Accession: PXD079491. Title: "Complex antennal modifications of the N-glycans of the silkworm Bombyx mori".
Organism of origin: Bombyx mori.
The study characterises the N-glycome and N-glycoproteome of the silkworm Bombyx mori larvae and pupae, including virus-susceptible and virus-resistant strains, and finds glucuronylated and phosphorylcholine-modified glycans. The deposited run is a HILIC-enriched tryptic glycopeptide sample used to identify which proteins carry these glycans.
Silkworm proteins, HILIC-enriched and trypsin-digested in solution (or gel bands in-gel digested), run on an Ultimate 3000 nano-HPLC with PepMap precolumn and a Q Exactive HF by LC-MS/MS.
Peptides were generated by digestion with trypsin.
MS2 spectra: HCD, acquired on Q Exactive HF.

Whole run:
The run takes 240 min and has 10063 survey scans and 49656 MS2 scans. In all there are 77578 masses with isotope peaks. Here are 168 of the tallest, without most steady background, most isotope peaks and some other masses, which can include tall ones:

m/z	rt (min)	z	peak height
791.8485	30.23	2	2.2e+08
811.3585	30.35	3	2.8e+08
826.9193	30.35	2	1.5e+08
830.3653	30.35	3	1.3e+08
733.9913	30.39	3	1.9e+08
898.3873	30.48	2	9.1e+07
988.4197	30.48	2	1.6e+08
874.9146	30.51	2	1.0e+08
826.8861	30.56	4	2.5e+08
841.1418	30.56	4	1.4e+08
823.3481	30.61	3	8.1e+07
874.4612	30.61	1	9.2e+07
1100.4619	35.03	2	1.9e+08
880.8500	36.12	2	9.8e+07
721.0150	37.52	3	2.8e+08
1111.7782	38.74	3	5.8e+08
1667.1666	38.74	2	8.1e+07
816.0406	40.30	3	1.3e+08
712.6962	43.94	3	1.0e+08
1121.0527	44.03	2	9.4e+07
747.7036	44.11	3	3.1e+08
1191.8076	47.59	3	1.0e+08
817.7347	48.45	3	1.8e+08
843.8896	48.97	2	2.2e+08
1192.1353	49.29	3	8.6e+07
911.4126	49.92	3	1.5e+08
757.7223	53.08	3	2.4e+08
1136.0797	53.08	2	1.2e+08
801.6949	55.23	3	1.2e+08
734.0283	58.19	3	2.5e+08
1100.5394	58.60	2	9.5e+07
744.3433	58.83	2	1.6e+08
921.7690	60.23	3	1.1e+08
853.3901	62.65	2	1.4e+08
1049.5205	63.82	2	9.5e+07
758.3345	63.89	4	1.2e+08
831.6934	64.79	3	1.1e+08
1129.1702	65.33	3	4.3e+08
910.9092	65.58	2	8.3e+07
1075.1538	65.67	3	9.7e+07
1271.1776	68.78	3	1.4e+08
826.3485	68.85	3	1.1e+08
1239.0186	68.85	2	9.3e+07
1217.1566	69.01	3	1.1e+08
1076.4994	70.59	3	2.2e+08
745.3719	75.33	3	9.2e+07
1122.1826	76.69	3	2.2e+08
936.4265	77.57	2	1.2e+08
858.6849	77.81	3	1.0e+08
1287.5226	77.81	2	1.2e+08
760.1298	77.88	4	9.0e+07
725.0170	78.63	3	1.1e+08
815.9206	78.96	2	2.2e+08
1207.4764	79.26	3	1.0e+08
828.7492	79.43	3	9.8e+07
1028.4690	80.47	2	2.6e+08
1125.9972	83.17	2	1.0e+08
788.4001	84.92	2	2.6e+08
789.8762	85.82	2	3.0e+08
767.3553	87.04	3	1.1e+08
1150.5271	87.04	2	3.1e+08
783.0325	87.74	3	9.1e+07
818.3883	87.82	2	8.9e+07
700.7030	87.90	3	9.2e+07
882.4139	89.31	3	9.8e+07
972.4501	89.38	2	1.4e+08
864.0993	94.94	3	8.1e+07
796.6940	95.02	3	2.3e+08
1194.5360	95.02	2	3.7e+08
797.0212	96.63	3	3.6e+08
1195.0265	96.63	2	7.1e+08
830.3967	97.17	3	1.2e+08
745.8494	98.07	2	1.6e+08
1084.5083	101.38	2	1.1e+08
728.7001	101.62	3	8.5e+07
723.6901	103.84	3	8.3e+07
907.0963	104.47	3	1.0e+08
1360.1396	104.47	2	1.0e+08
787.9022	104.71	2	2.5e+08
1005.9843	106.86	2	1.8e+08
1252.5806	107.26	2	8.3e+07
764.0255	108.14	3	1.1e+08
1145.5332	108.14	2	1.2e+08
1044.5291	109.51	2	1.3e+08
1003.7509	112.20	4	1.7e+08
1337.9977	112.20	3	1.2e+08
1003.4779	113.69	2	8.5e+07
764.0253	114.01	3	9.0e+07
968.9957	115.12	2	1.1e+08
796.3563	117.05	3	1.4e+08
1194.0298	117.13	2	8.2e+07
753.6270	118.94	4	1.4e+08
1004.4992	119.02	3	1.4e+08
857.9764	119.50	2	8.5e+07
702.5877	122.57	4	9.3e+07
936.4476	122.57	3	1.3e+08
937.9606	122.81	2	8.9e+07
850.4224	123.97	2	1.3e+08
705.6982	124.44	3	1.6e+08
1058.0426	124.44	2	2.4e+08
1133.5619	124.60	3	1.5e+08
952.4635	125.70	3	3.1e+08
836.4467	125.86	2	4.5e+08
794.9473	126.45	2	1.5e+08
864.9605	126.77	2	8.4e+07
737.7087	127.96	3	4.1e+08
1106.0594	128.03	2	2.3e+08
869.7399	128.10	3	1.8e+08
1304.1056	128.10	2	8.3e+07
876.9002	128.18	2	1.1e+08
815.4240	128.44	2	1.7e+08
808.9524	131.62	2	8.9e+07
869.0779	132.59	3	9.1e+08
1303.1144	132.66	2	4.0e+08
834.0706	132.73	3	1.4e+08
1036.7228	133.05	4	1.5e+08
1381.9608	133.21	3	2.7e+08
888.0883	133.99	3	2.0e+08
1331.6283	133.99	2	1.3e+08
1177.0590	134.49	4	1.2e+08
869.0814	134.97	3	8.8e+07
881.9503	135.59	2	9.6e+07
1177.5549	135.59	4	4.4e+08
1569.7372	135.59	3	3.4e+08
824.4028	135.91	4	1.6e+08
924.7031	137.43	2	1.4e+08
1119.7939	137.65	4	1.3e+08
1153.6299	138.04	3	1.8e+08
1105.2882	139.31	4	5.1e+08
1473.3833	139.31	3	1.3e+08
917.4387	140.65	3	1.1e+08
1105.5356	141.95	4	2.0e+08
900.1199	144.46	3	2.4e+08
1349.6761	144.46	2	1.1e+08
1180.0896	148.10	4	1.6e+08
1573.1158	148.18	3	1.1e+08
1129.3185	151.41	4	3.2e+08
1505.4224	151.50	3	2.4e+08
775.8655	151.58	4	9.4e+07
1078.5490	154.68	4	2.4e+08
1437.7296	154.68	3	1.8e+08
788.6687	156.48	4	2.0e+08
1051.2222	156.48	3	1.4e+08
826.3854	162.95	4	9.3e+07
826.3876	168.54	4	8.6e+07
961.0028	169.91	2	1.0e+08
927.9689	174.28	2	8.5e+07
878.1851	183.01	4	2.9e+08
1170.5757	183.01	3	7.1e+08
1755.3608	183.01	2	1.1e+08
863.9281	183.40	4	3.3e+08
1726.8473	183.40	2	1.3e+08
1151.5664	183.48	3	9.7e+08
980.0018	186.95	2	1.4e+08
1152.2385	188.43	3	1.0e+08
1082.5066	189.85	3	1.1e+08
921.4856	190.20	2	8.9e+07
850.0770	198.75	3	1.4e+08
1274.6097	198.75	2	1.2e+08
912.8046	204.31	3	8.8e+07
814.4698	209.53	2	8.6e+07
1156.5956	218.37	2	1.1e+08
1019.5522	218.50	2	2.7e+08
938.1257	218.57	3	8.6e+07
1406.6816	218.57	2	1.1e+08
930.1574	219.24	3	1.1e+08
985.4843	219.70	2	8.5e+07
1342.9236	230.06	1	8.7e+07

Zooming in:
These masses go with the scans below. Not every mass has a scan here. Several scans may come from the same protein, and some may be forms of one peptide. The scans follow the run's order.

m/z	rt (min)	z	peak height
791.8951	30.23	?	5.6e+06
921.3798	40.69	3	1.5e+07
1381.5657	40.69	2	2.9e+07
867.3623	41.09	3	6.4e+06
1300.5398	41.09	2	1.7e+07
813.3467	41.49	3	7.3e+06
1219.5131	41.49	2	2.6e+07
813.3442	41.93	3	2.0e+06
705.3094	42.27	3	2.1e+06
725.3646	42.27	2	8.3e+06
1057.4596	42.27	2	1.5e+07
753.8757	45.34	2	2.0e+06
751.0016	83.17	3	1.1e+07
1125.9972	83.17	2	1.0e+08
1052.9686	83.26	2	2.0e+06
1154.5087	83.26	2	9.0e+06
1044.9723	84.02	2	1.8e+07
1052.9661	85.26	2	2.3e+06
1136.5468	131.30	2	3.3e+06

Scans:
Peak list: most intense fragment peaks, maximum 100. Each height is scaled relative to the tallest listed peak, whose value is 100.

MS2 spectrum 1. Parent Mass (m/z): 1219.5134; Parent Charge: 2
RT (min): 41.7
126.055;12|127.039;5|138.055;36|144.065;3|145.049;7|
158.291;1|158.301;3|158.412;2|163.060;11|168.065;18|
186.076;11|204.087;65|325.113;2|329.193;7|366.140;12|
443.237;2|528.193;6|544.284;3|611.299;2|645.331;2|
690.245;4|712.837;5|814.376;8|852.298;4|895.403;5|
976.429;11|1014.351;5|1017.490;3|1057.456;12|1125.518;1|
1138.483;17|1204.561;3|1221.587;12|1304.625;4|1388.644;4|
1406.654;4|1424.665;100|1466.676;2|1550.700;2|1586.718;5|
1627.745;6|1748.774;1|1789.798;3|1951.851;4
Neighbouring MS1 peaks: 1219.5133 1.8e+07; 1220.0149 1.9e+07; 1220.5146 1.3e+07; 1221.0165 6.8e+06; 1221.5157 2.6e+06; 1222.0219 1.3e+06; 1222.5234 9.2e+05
Best match: LGEYN(HexNAc2Hex5)TTNPGR [90%]
Source protein: Phenoloxidase-activating enzyme (PPAE, Q9XXV0)
Peak annotations: 329.193 (y3) | 443.237 (y4) | 544.284 (y5) | 645.331 (y6) | 138.055 (HexNAc fragment) | 144.065 (HexNAc fragment) | 168.065 (HexNAc-2H2O) | 186.076 (HexNAc-H2O) | 204.087 (HexNAc) | 366.140 (HexHexNAc) | 528.193 (Hex2HexNAc) | 611.299 (Y0++) | 712.837 (Y1++) | 814.376 (Y2++) | 895.403 (Y3++) | 976.429 (Y4++) | 1057.456 (Y5++) | 1221.587 (Y0) | 1424.665 (Y1) | 1627.745 (Y2) | 1789.798 (Y3) | 1951.851 (Y4)

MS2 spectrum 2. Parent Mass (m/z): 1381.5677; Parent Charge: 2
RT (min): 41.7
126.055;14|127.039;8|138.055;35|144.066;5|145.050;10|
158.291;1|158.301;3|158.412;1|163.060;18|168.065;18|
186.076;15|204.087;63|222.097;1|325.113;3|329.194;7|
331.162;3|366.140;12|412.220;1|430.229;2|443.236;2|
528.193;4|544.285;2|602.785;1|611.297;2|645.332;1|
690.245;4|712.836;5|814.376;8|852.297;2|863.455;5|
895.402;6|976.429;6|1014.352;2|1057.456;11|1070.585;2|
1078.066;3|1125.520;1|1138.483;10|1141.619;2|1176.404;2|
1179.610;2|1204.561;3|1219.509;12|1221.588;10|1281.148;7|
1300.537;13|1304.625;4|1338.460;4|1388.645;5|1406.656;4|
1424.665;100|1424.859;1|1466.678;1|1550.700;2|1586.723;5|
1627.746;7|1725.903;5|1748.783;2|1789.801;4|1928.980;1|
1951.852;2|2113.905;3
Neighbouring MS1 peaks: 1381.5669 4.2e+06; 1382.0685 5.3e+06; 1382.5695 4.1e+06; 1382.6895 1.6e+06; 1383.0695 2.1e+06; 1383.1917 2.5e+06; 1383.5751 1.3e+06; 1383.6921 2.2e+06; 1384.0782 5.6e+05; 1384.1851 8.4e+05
Best match: LGEYN(HexNAc2Hex7)TTNPGR [90%]
Source protein: Phenoloxidase-activating enzyme (PPAE, Q9XXV0)
Peak annotations: 329.194 (y3) | 443.236 (y4) | 544.285 (y5) | 645.332 (y6) | 138.055 (HexNAc fragment) | 144.066 (HexNAc fragment) | 168.065 (HexNAc-2H2O) | 186.076 (HexNAc-H2O) | 204.087 (HexNAc) | 366.140 (HexHexNAc) | 528.193 (Hex2HexNAc) | 611.297 (Y0++) | 712.836 (Y1++) | 814.376 (Y2++) | 895.402 (Y3++) | 976.429 (Y4++) | 1057.456 (Y5++) | 1221.588 (Y0) | 1424.665 (Y1) | 1627.746 (Y2) | 1789.801 (Y3) | 1951.852 (Y4) | 2113.905 (Y5)

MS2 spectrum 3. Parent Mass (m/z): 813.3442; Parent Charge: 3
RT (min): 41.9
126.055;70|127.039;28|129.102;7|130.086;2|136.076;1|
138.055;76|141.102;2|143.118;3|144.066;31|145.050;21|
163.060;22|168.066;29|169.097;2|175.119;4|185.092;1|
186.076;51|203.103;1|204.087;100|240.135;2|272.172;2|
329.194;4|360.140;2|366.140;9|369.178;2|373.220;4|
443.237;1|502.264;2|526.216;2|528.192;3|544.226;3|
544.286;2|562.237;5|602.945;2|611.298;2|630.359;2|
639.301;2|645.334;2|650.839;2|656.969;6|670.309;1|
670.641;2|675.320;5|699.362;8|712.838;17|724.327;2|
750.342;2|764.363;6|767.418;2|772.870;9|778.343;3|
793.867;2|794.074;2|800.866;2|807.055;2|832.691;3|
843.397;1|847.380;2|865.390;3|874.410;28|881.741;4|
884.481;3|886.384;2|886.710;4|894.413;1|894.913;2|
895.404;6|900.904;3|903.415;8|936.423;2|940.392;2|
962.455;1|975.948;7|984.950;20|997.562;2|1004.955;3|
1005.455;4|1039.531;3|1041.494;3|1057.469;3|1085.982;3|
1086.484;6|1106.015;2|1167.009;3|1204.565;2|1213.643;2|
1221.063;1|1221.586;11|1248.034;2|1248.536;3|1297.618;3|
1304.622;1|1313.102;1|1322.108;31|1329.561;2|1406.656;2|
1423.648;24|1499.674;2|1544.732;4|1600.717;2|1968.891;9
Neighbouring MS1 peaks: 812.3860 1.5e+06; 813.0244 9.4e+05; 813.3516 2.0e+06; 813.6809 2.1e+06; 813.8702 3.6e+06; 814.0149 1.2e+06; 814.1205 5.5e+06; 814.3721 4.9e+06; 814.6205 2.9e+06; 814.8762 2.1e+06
Best match: LGEYN(HexNAc2Hex5)TTNPGR [90%]
Source protein: Phenoloxidase-activating enzyme (PPAE, Q9XXV0)
Peak annotations: 175.119 (y1) | 329.194 (y3) | 443.237 (y4) | 544.286 (y5) | 645.334 (y6) | 143.118 (a2) | 138.055 (HexNAc fragment) | 144.066 (HexNAc fragment) | 168.066 (HexNAc-2H2O) | 186.076 (HexNAc-H2O) | 204.087 (HexNAc) | 366.140 (HexHexNAc) | 528.192 (Hex2HexNAc) | 611.298 (Y0++) | 712.838 (Y1++) | 895.404 (Y3++) | 1221.586 (Y0) | 185.092 (internal-TT-H2O) | 203.103 (internal-TT) | 136.076 (Y immonium)

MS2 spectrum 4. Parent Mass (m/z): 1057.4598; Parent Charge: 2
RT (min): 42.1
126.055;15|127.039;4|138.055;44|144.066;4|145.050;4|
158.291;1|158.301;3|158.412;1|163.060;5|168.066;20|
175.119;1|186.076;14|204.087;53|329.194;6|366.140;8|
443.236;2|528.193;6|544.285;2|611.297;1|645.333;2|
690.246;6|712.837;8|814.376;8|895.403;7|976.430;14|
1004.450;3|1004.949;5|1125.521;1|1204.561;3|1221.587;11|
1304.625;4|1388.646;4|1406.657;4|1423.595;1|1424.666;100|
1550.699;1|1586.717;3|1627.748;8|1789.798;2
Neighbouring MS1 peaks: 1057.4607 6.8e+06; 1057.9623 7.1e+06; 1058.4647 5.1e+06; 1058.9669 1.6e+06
Best match: LGEYN(HexNAc2Hex3)TTNPGR [90%]
Source protein: Phenoloxidase-activating enzyme (PPAE, Q9XXV0)
Peak annotations: 175.119 (y1) | 329.194 (y3) | 443.236 (y4) | 544.285 (y5) | 645.333 (y6) | 138.055 (HexNAc fragment) | 144.066 (HexNAc fragment) | 168.066 (HexNAc-2H2O) | 186.076 (HexNAc-H2O) | 204.087 (HexNAc) | 366.140 (HexHexNAc) | 528.193 (Hex2HexNAc) | 611.297 (Y0++) | 712.837 (Y1++) | 814.376 (Y2++) | 895.403 (Y3++) | 976.430 (Y4++) | 1221.587 (Y0) | 1424.666 (Y1) | 1627.748 (Y2) | 1789.798 (Y3)

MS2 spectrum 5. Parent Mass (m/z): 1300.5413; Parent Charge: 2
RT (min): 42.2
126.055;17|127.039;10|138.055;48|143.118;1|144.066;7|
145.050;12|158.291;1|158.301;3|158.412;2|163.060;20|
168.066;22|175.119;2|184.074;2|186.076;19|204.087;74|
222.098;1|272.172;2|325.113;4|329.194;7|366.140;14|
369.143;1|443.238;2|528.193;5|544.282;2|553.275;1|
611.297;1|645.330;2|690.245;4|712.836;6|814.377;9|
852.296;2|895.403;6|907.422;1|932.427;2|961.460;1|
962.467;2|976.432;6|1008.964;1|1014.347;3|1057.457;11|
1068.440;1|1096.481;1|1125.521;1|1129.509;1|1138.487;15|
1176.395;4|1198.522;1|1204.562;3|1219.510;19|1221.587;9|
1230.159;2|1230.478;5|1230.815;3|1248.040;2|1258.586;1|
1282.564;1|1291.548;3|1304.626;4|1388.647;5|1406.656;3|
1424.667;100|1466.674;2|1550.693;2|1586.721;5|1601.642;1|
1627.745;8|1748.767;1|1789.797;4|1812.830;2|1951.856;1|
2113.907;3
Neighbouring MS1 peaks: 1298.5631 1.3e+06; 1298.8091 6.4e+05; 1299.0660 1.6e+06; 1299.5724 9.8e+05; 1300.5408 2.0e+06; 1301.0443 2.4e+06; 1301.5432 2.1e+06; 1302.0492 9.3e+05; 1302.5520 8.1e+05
Best match: LGEYN(HexNAc2Hex6)TTNPGR [90%]
Source protein: Phenoloxidase-activating enzyme (PPAE, Q9XXV0)
Peak annotations: 175.119 (y1) | 329.194 (y3) | 443.238 (y4) | 544.282 (y5) | 645.330 (y6) | 143.118 (a2) | 138.055 (HexNAc fragment) | 144.066 (HexNAc fragment) | 168.066 (HexNAc-2H2O) | 186.076 (HexNAc-H2O) | 204.087 (HexNAc) | 366.140 (HexHexNAc) | 528.193 (Hex2HexNAc) | 611.297 (Y0++) | 712.836 (Y1++) | 814.377 (Y2++) | 895.403 (Y3++) | 976.432 (Y4++) | 1057.457 (Y5++) | 1221.587 (Y0) | 1424.667 (Y1) | 1627.745 (Y2) | 1789.797 (Y3) | 1951.856 (Y4) | 2113.907 (Y5)

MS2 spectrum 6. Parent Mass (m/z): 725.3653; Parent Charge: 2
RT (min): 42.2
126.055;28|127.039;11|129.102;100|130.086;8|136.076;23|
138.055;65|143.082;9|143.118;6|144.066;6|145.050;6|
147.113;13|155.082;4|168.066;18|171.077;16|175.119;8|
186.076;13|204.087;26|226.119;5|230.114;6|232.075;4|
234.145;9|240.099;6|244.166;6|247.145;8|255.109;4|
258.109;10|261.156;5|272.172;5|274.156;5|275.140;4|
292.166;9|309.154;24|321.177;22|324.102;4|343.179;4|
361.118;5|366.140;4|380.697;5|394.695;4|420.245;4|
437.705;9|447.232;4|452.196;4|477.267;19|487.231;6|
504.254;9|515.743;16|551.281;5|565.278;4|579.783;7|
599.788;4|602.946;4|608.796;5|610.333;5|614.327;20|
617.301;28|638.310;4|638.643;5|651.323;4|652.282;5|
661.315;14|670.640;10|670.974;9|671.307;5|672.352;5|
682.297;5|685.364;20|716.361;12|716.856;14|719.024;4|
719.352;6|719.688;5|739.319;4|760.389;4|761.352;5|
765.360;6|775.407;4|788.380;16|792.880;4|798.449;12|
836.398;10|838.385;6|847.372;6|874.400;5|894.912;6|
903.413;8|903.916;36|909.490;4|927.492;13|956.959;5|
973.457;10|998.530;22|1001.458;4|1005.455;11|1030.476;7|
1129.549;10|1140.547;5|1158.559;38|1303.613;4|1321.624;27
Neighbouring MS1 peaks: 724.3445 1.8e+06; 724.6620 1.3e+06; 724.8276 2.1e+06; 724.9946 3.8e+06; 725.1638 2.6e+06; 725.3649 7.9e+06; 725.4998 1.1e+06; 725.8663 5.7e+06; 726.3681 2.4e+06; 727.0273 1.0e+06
Best match: KYC(cam)AEIAHGVSSK [99%]
Source protein: 60S ribosomal protein L32 (RpL32, Q5UAQ6)
Peak annotations: 147.113 (y1) | 234.145 (y2) | 321.177 (y3) | 420.245 (y4) | 477.267 (y5) | 614.327 (y6) | 685.364 (y7) | 798.449 (y8) | 927.492 (y9) | 998.530 (y10) | 1158.559 (y11) | 579.783 (y11++) | 1321.624 (y12) | 661.315 (y12++) | 292.166 (b2) | 452.196 (b3) | 652.282 (b5) | 765.360 (b6) | 836.398 (b7) | 973.457 (b8) | 487.231 (b8++) | 1030.476 (b9) | 515.743 (b9++) | 1129.549 (b10) | 565.278 (b10++) | 608.796 (b11++) | 1303.613 (b12) | 129.102 (y1-H2O) | 130.086 (y1-NH3) | 1140.547 (y11-H2O) | 274.156 (b2-H2O) | 275.140 (b2-NH3) | 599.788 (b11-H2O++) | 716.361 (precursor-H2O++) | 716.856 (precursor-NH3++) | 361.118 (internal-C(cam)AE) | 136.076 (Y immonium)

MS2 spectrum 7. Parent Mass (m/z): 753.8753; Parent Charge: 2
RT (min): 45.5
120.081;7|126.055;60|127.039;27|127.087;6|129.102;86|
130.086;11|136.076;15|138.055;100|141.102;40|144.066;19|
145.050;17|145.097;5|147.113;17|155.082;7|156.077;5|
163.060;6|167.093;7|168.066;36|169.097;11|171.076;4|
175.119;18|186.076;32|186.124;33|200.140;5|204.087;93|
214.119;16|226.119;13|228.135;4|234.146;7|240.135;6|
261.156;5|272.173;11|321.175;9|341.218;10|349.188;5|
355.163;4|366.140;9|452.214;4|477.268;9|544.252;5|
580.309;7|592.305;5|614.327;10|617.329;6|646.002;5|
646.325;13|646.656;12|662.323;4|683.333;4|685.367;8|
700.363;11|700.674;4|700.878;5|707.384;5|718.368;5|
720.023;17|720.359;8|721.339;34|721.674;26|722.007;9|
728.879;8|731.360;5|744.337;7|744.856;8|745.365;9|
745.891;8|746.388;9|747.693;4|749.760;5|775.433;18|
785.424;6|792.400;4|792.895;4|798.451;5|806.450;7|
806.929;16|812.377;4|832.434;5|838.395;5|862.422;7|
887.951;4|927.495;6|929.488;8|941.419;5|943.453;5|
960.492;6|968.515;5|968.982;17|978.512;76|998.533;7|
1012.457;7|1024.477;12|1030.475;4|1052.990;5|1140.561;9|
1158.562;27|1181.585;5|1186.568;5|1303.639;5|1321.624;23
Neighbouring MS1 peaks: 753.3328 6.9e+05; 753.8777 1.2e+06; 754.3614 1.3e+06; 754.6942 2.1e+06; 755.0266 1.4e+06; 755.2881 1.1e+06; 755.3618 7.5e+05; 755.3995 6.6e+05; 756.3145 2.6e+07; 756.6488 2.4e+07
Compared with scan 6, this peptide measures about 57.02 Da heavier. The peaks in common include scan 6's y5, y6, y7, y8, y9, y10, y11 and y12. Moved by the same mass, divided by the ion's charge: that scan's b2 to 349.188, b8 to 1030.475, b9++ to 544.252, b10 to 1186.568.
Best match: (cam)-KYC(cam)AEIAHGVSSK [65%] / K(cam)YC(cam)AEIAHGVSSK [25%]
Source protein: 60S ribosomal protein L32 (RpL32, Q5UAQ6)
Peak annotations, taking the likeliest candidate: 147.113 (y1) | 234.146 (y2) | 321.175 (y3) | 477.268 (y5) | 614.327 (y6) | 685.367 (y7) | 798.451 (y8) | 927.495 (y9) | 998.533 (y10) | 1158.562 (y11) | 1321.624 (y12) | 186.124 (b1) | 349.188 (b2) | 1030.475 (b8) | 544.252 (b9++) | 1186.568 (b10) | 129.102 (y1-H2O) | 130.086 (y1-NH3) | 1140.561 (y11-H2O) | 1012.457 (b8-H2O) | 745.365 (precursor-NH3++) | 136.076 (Y immonium)

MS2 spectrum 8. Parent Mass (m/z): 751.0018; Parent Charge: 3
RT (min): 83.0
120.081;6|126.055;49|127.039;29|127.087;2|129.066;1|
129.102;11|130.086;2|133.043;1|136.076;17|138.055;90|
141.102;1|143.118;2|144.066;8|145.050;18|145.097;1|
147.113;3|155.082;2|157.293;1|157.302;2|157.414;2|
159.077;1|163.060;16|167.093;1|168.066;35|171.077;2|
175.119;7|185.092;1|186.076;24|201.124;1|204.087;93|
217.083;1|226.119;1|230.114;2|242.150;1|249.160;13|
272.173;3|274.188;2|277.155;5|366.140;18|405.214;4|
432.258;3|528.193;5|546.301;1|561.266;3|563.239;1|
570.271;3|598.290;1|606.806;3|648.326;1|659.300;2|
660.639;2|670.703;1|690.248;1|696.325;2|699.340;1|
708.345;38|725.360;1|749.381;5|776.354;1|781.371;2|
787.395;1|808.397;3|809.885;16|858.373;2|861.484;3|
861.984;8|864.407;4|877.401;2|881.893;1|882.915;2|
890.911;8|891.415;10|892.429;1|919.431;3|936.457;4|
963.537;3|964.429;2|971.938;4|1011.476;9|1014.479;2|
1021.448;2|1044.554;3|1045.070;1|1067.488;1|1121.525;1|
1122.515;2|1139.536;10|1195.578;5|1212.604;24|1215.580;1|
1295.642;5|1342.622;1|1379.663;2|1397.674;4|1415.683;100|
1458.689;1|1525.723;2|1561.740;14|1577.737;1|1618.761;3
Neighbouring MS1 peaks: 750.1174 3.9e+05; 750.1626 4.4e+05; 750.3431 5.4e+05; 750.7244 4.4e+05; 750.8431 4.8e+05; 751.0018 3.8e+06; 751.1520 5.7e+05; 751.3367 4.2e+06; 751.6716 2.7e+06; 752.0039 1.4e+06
Best match: YLQFDN(HexNAc2Hex3Fuc1)GTVR [90%]
Source protein: Phenoloxidase-activating enzyme (PPAE, Q9XXV0)
Peak annotations: 175.119 (y1) | 274.188 (y2) | 432.258 (y4) | 546.301 (y5) | 808.397 (y7) | 936.457 (y8) | 277.155 (b2) | 405.214 (b3) | 919.431 (y8-NH3) | 249.160 (a2) | 138.055 (HexNAc fragment) | 144.066 (HexNAc fragment) | 168.066 (HexNAc-2H2O) | 186.076 (HexNAc-H2O) | 204.087 (HexNAc) | 366.140 (HexHexNAc) | 528.193 (Hex2HexNAc) | 606.806 (Y0++) | 708.345 (Y1++) | 781.371 (Y1+Fuc++) | 809.885 (Y2++) | 882.915 (Y2+Fuc++) | 890.911 (Y3++) | 971.938 (Y4++) | 1212.604 (Y0) | 1415.683 (Y1) | 1561.740 (Y1+Fuc) | 1618.761 (Y2) | 159.077 (internal-GT) | 201.124 (internal-TV) | 242.150 (internal-LQ) | 120.081 (F immonium) | 136.076 (Y immonium) | 891.415 (Y3++ M+1)

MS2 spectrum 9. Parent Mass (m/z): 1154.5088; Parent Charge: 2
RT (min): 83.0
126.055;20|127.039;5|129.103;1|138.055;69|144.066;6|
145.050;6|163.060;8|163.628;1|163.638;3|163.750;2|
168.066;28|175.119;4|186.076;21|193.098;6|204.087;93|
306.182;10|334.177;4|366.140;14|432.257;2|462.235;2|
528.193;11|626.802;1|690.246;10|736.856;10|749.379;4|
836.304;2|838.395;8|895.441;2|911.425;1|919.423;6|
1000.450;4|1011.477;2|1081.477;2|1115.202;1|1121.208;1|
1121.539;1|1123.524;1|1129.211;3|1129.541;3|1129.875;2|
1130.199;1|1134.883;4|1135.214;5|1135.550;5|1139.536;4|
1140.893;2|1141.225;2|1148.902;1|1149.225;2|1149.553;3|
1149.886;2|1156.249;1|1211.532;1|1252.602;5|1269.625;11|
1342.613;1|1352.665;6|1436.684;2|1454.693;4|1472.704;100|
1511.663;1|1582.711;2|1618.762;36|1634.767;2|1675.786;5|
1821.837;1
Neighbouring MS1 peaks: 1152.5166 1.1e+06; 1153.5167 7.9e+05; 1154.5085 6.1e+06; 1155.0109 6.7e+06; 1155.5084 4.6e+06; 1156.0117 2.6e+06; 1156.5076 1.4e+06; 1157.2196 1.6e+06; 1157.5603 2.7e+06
Best match: no confident match

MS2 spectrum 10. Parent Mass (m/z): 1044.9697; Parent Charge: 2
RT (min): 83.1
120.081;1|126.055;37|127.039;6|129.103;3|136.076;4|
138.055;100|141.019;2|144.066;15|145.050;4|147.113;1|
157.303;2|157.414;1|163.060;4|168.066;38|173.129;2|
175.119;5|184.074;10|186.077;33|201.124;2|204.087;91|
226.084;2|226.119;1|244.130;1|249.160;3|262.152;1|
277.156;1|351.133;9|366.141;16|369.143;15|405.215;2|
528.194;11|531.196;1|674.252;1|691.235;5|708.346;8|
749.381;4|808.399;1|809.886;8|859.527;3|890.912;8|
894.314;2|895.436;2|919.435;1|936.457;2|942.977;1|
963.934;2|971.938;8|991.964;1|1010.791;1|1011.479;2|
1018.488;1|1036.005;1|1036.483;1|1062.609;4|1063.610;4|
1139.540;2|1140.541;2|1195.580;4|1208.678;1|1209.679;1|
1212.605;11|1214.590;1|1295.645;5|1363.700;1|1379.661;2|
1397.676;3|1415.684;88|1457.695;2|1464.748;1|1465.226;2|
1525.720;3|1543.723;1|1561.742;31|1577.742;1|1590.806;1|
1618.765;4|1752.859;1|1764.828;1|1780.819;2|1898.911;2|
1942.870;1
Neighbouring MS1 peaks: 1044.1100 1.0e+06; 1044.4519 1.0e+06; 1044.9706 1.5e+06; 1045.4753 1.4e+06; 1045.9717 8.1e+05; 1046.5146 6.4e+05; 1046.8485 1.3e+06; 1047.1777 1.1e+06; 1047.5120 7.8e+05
Best match: YLQFDN(HexNAc2Hex2Fuc1)GTVR [90%]
Source protein: Phenoloxidase-activating enzyme (PPAE, Q9XXV0)
Peak annotations: 175.119 (y1) | 808.399 (y7) | 936.457 (y8) | 277.156 (b2) | 405.215 (b3) | 919.435 (y8-NH3) | 249.160 (a2) | 138.055 (HexNAc fragment) | 144.066 (HexNAc fragment) | 168.066 (HexNAc-2H2O) | 186.077 (HexNAc-H2O) | 204.087 (HexNAc) | 366.141 (HexHexNAc) | 528.194 (Hex2HexNAc) | 708.346 (Y1++) | 809.886 (Y2++) | 890.912 (Y3++) | 971.938 (Y4++) | 1212.605 (Y0) | 1415.684 (Y1) | 1561.742 (Y1+Fuc) | 1618.765 (Y2) | 1764.828 (Y2+Fuc) | 1780.819 (Y3) | 1942.870 (Y4) | 173.129 (internal-TV-CO) | 201.124 (internal-TV) | 120.081 (F immonium) | 136.076 (Y immonium)

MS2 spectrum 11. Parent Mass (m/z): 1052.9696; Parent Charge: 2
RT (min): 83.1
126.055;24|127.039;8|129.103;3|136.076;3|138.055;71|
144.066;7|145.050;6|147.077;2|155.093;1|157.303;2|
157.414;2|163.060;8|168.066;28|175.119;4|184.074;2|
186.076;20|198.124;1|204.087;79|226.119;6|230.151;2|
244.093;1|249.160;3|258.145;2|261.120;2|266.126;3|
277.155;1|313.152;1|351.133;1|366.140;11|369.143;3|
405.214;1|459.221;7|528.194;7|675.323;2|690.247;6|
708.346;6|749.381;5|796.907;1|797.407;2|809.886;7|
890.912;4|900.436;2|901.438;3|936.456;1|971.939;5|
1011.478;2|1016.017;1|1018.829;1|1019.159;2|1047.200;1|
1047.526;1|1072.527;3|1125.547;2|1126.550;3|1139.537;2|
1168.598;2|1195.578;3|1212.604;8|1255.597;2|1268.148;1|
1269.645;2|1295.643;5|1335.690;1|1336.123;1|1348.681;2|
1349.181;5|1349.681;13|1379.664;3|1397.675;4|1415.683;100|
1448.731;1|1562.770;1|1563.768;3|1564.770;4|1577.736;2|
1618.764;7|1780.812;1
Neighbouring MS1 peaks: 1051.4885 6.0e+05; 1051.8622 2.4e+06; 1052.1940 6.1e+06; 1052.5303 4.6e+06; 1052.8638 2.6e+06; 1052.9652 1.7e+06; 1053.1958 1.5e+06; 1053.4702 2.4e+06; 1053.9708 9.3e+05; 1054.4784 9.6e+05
Best match: YLQFDN(HexNAc2Hex3)GTVR [90%]
Source protein: Phenoloxidase-activating enzyme (PPAE, Q9XXV0)
Peak annotations: 175.119 (y1) | 936.456 (y8) | 277.155 (b2) | 405.214 (b3) | 249.160 (a2) | 138.055 (HexNAc fragment) | 144.066 (HexNAc fragment) | 168.066 (HexNAc-2H2O) | 186.076 (HexNAc-H2O) | 204.087 (HexNAc) | 366.140 (HexHexNAc) | 528.194 (Hex2HexNAc) | 708.346 (Y1++) | 809.886 (Y2++) | 890.912 (Y3++) | 971.939 (Y4++) | 1212.604 (Y0) | 1415.683 (Y1) | 1618.764 (Y2) | 1780.812 (Y3) | 258.145 (internal-GTV) | 136.076 (Y immonium)

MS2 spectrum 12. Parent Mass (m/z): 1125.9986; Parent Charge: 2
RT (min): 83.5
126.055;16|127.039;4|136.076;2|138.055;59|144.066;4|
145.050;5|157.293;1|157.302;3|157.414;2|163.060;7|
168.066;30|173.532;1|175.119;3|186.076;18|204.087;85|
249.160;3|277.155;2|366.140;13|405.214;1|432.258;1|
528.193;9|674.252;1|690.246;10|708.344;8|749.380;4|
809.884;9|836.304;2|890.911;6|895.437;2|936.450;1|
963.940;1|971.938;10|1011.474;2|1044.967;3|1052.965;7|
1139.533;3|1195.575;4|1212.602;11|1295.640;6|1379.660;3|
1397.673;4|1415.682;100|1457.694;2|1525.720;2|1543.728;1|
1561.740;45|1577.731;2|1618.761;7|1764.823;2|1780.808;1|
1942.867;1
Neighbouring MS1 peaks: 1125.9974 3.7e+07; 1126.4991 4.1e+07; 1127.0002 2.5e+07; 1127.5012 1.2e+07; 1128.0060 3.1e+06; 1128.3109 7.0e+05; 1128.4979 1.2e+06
Best match: YLQFDN(HexNAc2Hex3Fuc1)GTVR [90%]
Source protein: Phenoloxidase-activating enzyme (PPAE, Q9XXV0)
Peak annotations: 175.119 (y1) | 432.258 (y4) | 936.450 (y8) | 277.155 (b2) | 405.214 (b3) | 249.160 (a2) | 138.055 (HexNAc fragment) | 144.066 (HexNAc fragment) | 168.066 (HexNAc-2H2O) | 186.076 (HexNAc-H2O) | 204.087 (HexNAc) | 366.140 (HexHexNAc) | 528.193 (Hex2HexNAc) | 708.344 (Y1++) | 809.884 (Y2++) | 890.911 (Y3++) | 971.938 (Y4++) | 1052.965 (Y5++) | 1212.602 (Y0) | 1415.682 (Y1) | 1561.740 (Y1+Fuc) | 1618.761 (Y2) | 1764.823 (Y2+Fuc) | 1780.808 (Y3) | 1942.867 (Y4) | 136.076 (Y immonium)

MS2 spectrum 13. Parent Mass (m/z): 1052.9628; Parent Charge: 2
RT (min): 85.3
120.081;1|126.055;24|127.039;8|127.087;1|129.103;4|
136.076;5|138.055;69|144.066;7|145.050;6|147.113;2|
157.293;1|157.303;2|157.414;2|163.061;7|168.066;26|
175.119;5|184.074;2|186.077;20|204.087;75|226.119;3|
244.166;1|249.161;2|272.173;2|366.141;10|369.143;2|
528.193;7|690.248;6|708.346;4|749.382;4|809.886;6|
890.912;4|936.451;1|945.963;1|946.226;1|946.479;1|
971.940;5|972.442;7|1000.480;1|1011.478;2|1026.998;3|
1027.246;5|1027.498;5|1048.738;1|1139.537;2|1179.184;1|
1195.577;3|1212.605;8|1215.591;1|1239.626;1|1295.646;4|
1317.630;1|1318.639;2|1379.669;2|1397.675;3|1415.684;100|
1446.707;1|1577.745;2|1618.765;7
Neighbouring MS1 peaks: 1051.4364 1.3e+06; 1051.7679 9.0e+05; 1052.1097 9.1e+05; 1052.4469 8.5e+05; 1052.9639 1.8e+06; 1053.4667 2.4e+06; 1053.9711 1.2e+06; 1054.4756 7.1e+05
Best match: YLQFDN(HexNAc2Hex3)GTVR [90%]
Source protein: Phenoloxidase-activating enzyme (PPAE, Q9XXV0)
Peak annotations: 175.119 (y1) | 936.451 (y8) | 249.161 (a2) | 138.055 (HexNAc fragment) | 144.066 (HexNAc fragment) | 168.066 (HexNAc-2H2O) | 186.077 (HexNAc-H2O) | 204.087 (HexNAc) | 366.141 (HexHexNAc) | 528.193 (Hex2HexNAc) | 708.346 (Y1++) | 809.886 (Y2++) | 890.912 (Y3++) | 971.940 (Y4++) | 1212.605 (Y0) | 1415.684 (Y1) | 1618.765 (Y2) | 120.081 (F immonium) | 136.076 (Y immonium) | 972.442 (Y4++ M+1)

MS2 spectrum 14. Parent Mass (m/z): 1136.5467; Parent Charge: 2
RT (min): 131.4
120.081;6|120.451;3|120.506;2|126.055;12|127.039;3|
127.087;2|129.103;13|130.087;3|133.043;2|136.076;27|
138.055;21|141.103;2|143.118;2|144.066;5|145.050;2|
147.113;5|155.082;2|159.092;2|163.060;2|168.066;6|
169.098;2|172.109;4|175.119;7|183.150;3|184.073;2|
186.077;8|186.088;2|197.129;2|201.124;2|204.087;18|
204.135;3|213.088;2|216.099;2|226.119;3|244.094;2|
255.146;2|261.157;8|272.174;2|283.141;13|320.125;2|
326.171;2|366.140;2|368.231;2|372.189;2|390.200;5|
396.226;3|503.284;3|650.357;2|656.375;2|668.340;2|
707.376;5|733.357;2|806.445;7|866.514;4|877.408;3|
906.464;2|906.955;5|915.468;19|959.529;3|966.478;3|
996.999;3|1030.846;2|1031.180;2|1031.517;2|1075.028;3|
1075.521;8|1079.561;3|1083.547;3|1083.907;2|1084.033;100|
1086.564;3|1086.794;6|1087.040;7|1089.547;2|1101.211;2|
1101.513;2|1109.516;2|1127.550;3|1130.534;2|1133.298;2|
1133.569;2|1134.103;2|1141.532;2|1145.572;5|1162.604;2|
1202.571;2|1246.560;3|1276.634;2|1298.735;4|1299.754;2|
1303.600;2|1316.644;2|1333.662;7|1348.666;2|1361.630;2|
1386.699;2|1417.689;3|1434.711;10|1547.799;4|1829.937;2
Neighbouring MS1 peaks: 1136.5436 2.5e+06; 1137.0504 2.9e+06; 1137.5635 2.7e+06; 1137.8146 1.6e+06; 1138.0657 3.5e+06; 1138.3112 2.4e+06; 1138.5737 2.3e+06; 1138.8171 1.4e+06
Best match: no peptide assigned

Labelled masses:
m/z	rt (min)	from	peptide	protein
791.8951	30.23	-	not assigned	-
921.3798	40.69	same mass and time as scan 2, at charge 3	LGEYN(HexNAc2Hex7)TTNPGR	PPAE
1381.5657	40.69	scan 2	LGEYN(HexNAc2Hex7)TTNPGR	PPAE
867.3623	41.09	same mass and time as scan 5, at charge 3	LGEYN(HexNAc2Hex6)TTNPGR	PPAE
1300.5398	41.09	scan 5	LGEYN(HexNAc2Hex6)TTNPGR	PPAE
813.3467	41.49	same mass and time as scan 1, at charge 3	LGEYN(HexNAc2Hex5)TTNPGR	PPAE
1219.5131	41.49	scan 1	LGEYN(HexNAc2Hex5)TTNPGR	PPAE
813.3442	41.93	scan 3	LGEYN(HexNAc2Hex5)TTNPGR	PPAE
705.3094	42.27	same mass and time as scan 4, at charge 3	LGEYN(HexNAc2Hex3)TTNPGR	PPAE
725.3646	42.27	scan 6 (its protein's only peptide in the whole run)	KYC(cam)AEIAHGVSSK	RpL32 (rests on one peptide)
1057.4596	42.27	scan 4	LGEYN(HexNAc2Hex3)TTNPGR	PPAE
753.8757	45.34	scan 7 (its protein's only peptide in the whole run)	(cam)-KYC(cam)AEIAHGVSSK (site uncertain)	RpL32 (rests on one peptide)
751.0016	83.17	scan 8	YLQFDN(HexNAc2Hex3Fuc1)GTVR	PPAE
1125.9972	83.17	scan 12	YLQFDN(HexNAc2Hex3Fuc1)GTVR	PPAE
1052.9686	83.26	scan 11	YLQFDN(HexNAc2Hex3)GTVR	PPAE
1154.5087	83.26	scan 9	not assigned	-
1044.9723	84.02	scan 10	YLQFDN(HexNAc2Hex2Fuc1)GTVR	PPAE
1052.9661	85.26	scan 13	YLQFDN(HexNAc2Hex3)GTVR	PPAE
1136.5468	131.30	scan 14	not assigned	-

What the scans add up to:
- Scans 1, 2, 3, 4, 5, 8, 10, 11, 12 and 13: 2 peptides of Phenoloxidase-activating enzyme (PPAE, Q9XXV0). These scans cover residues 235-245 and 329-338 of its 441 residues.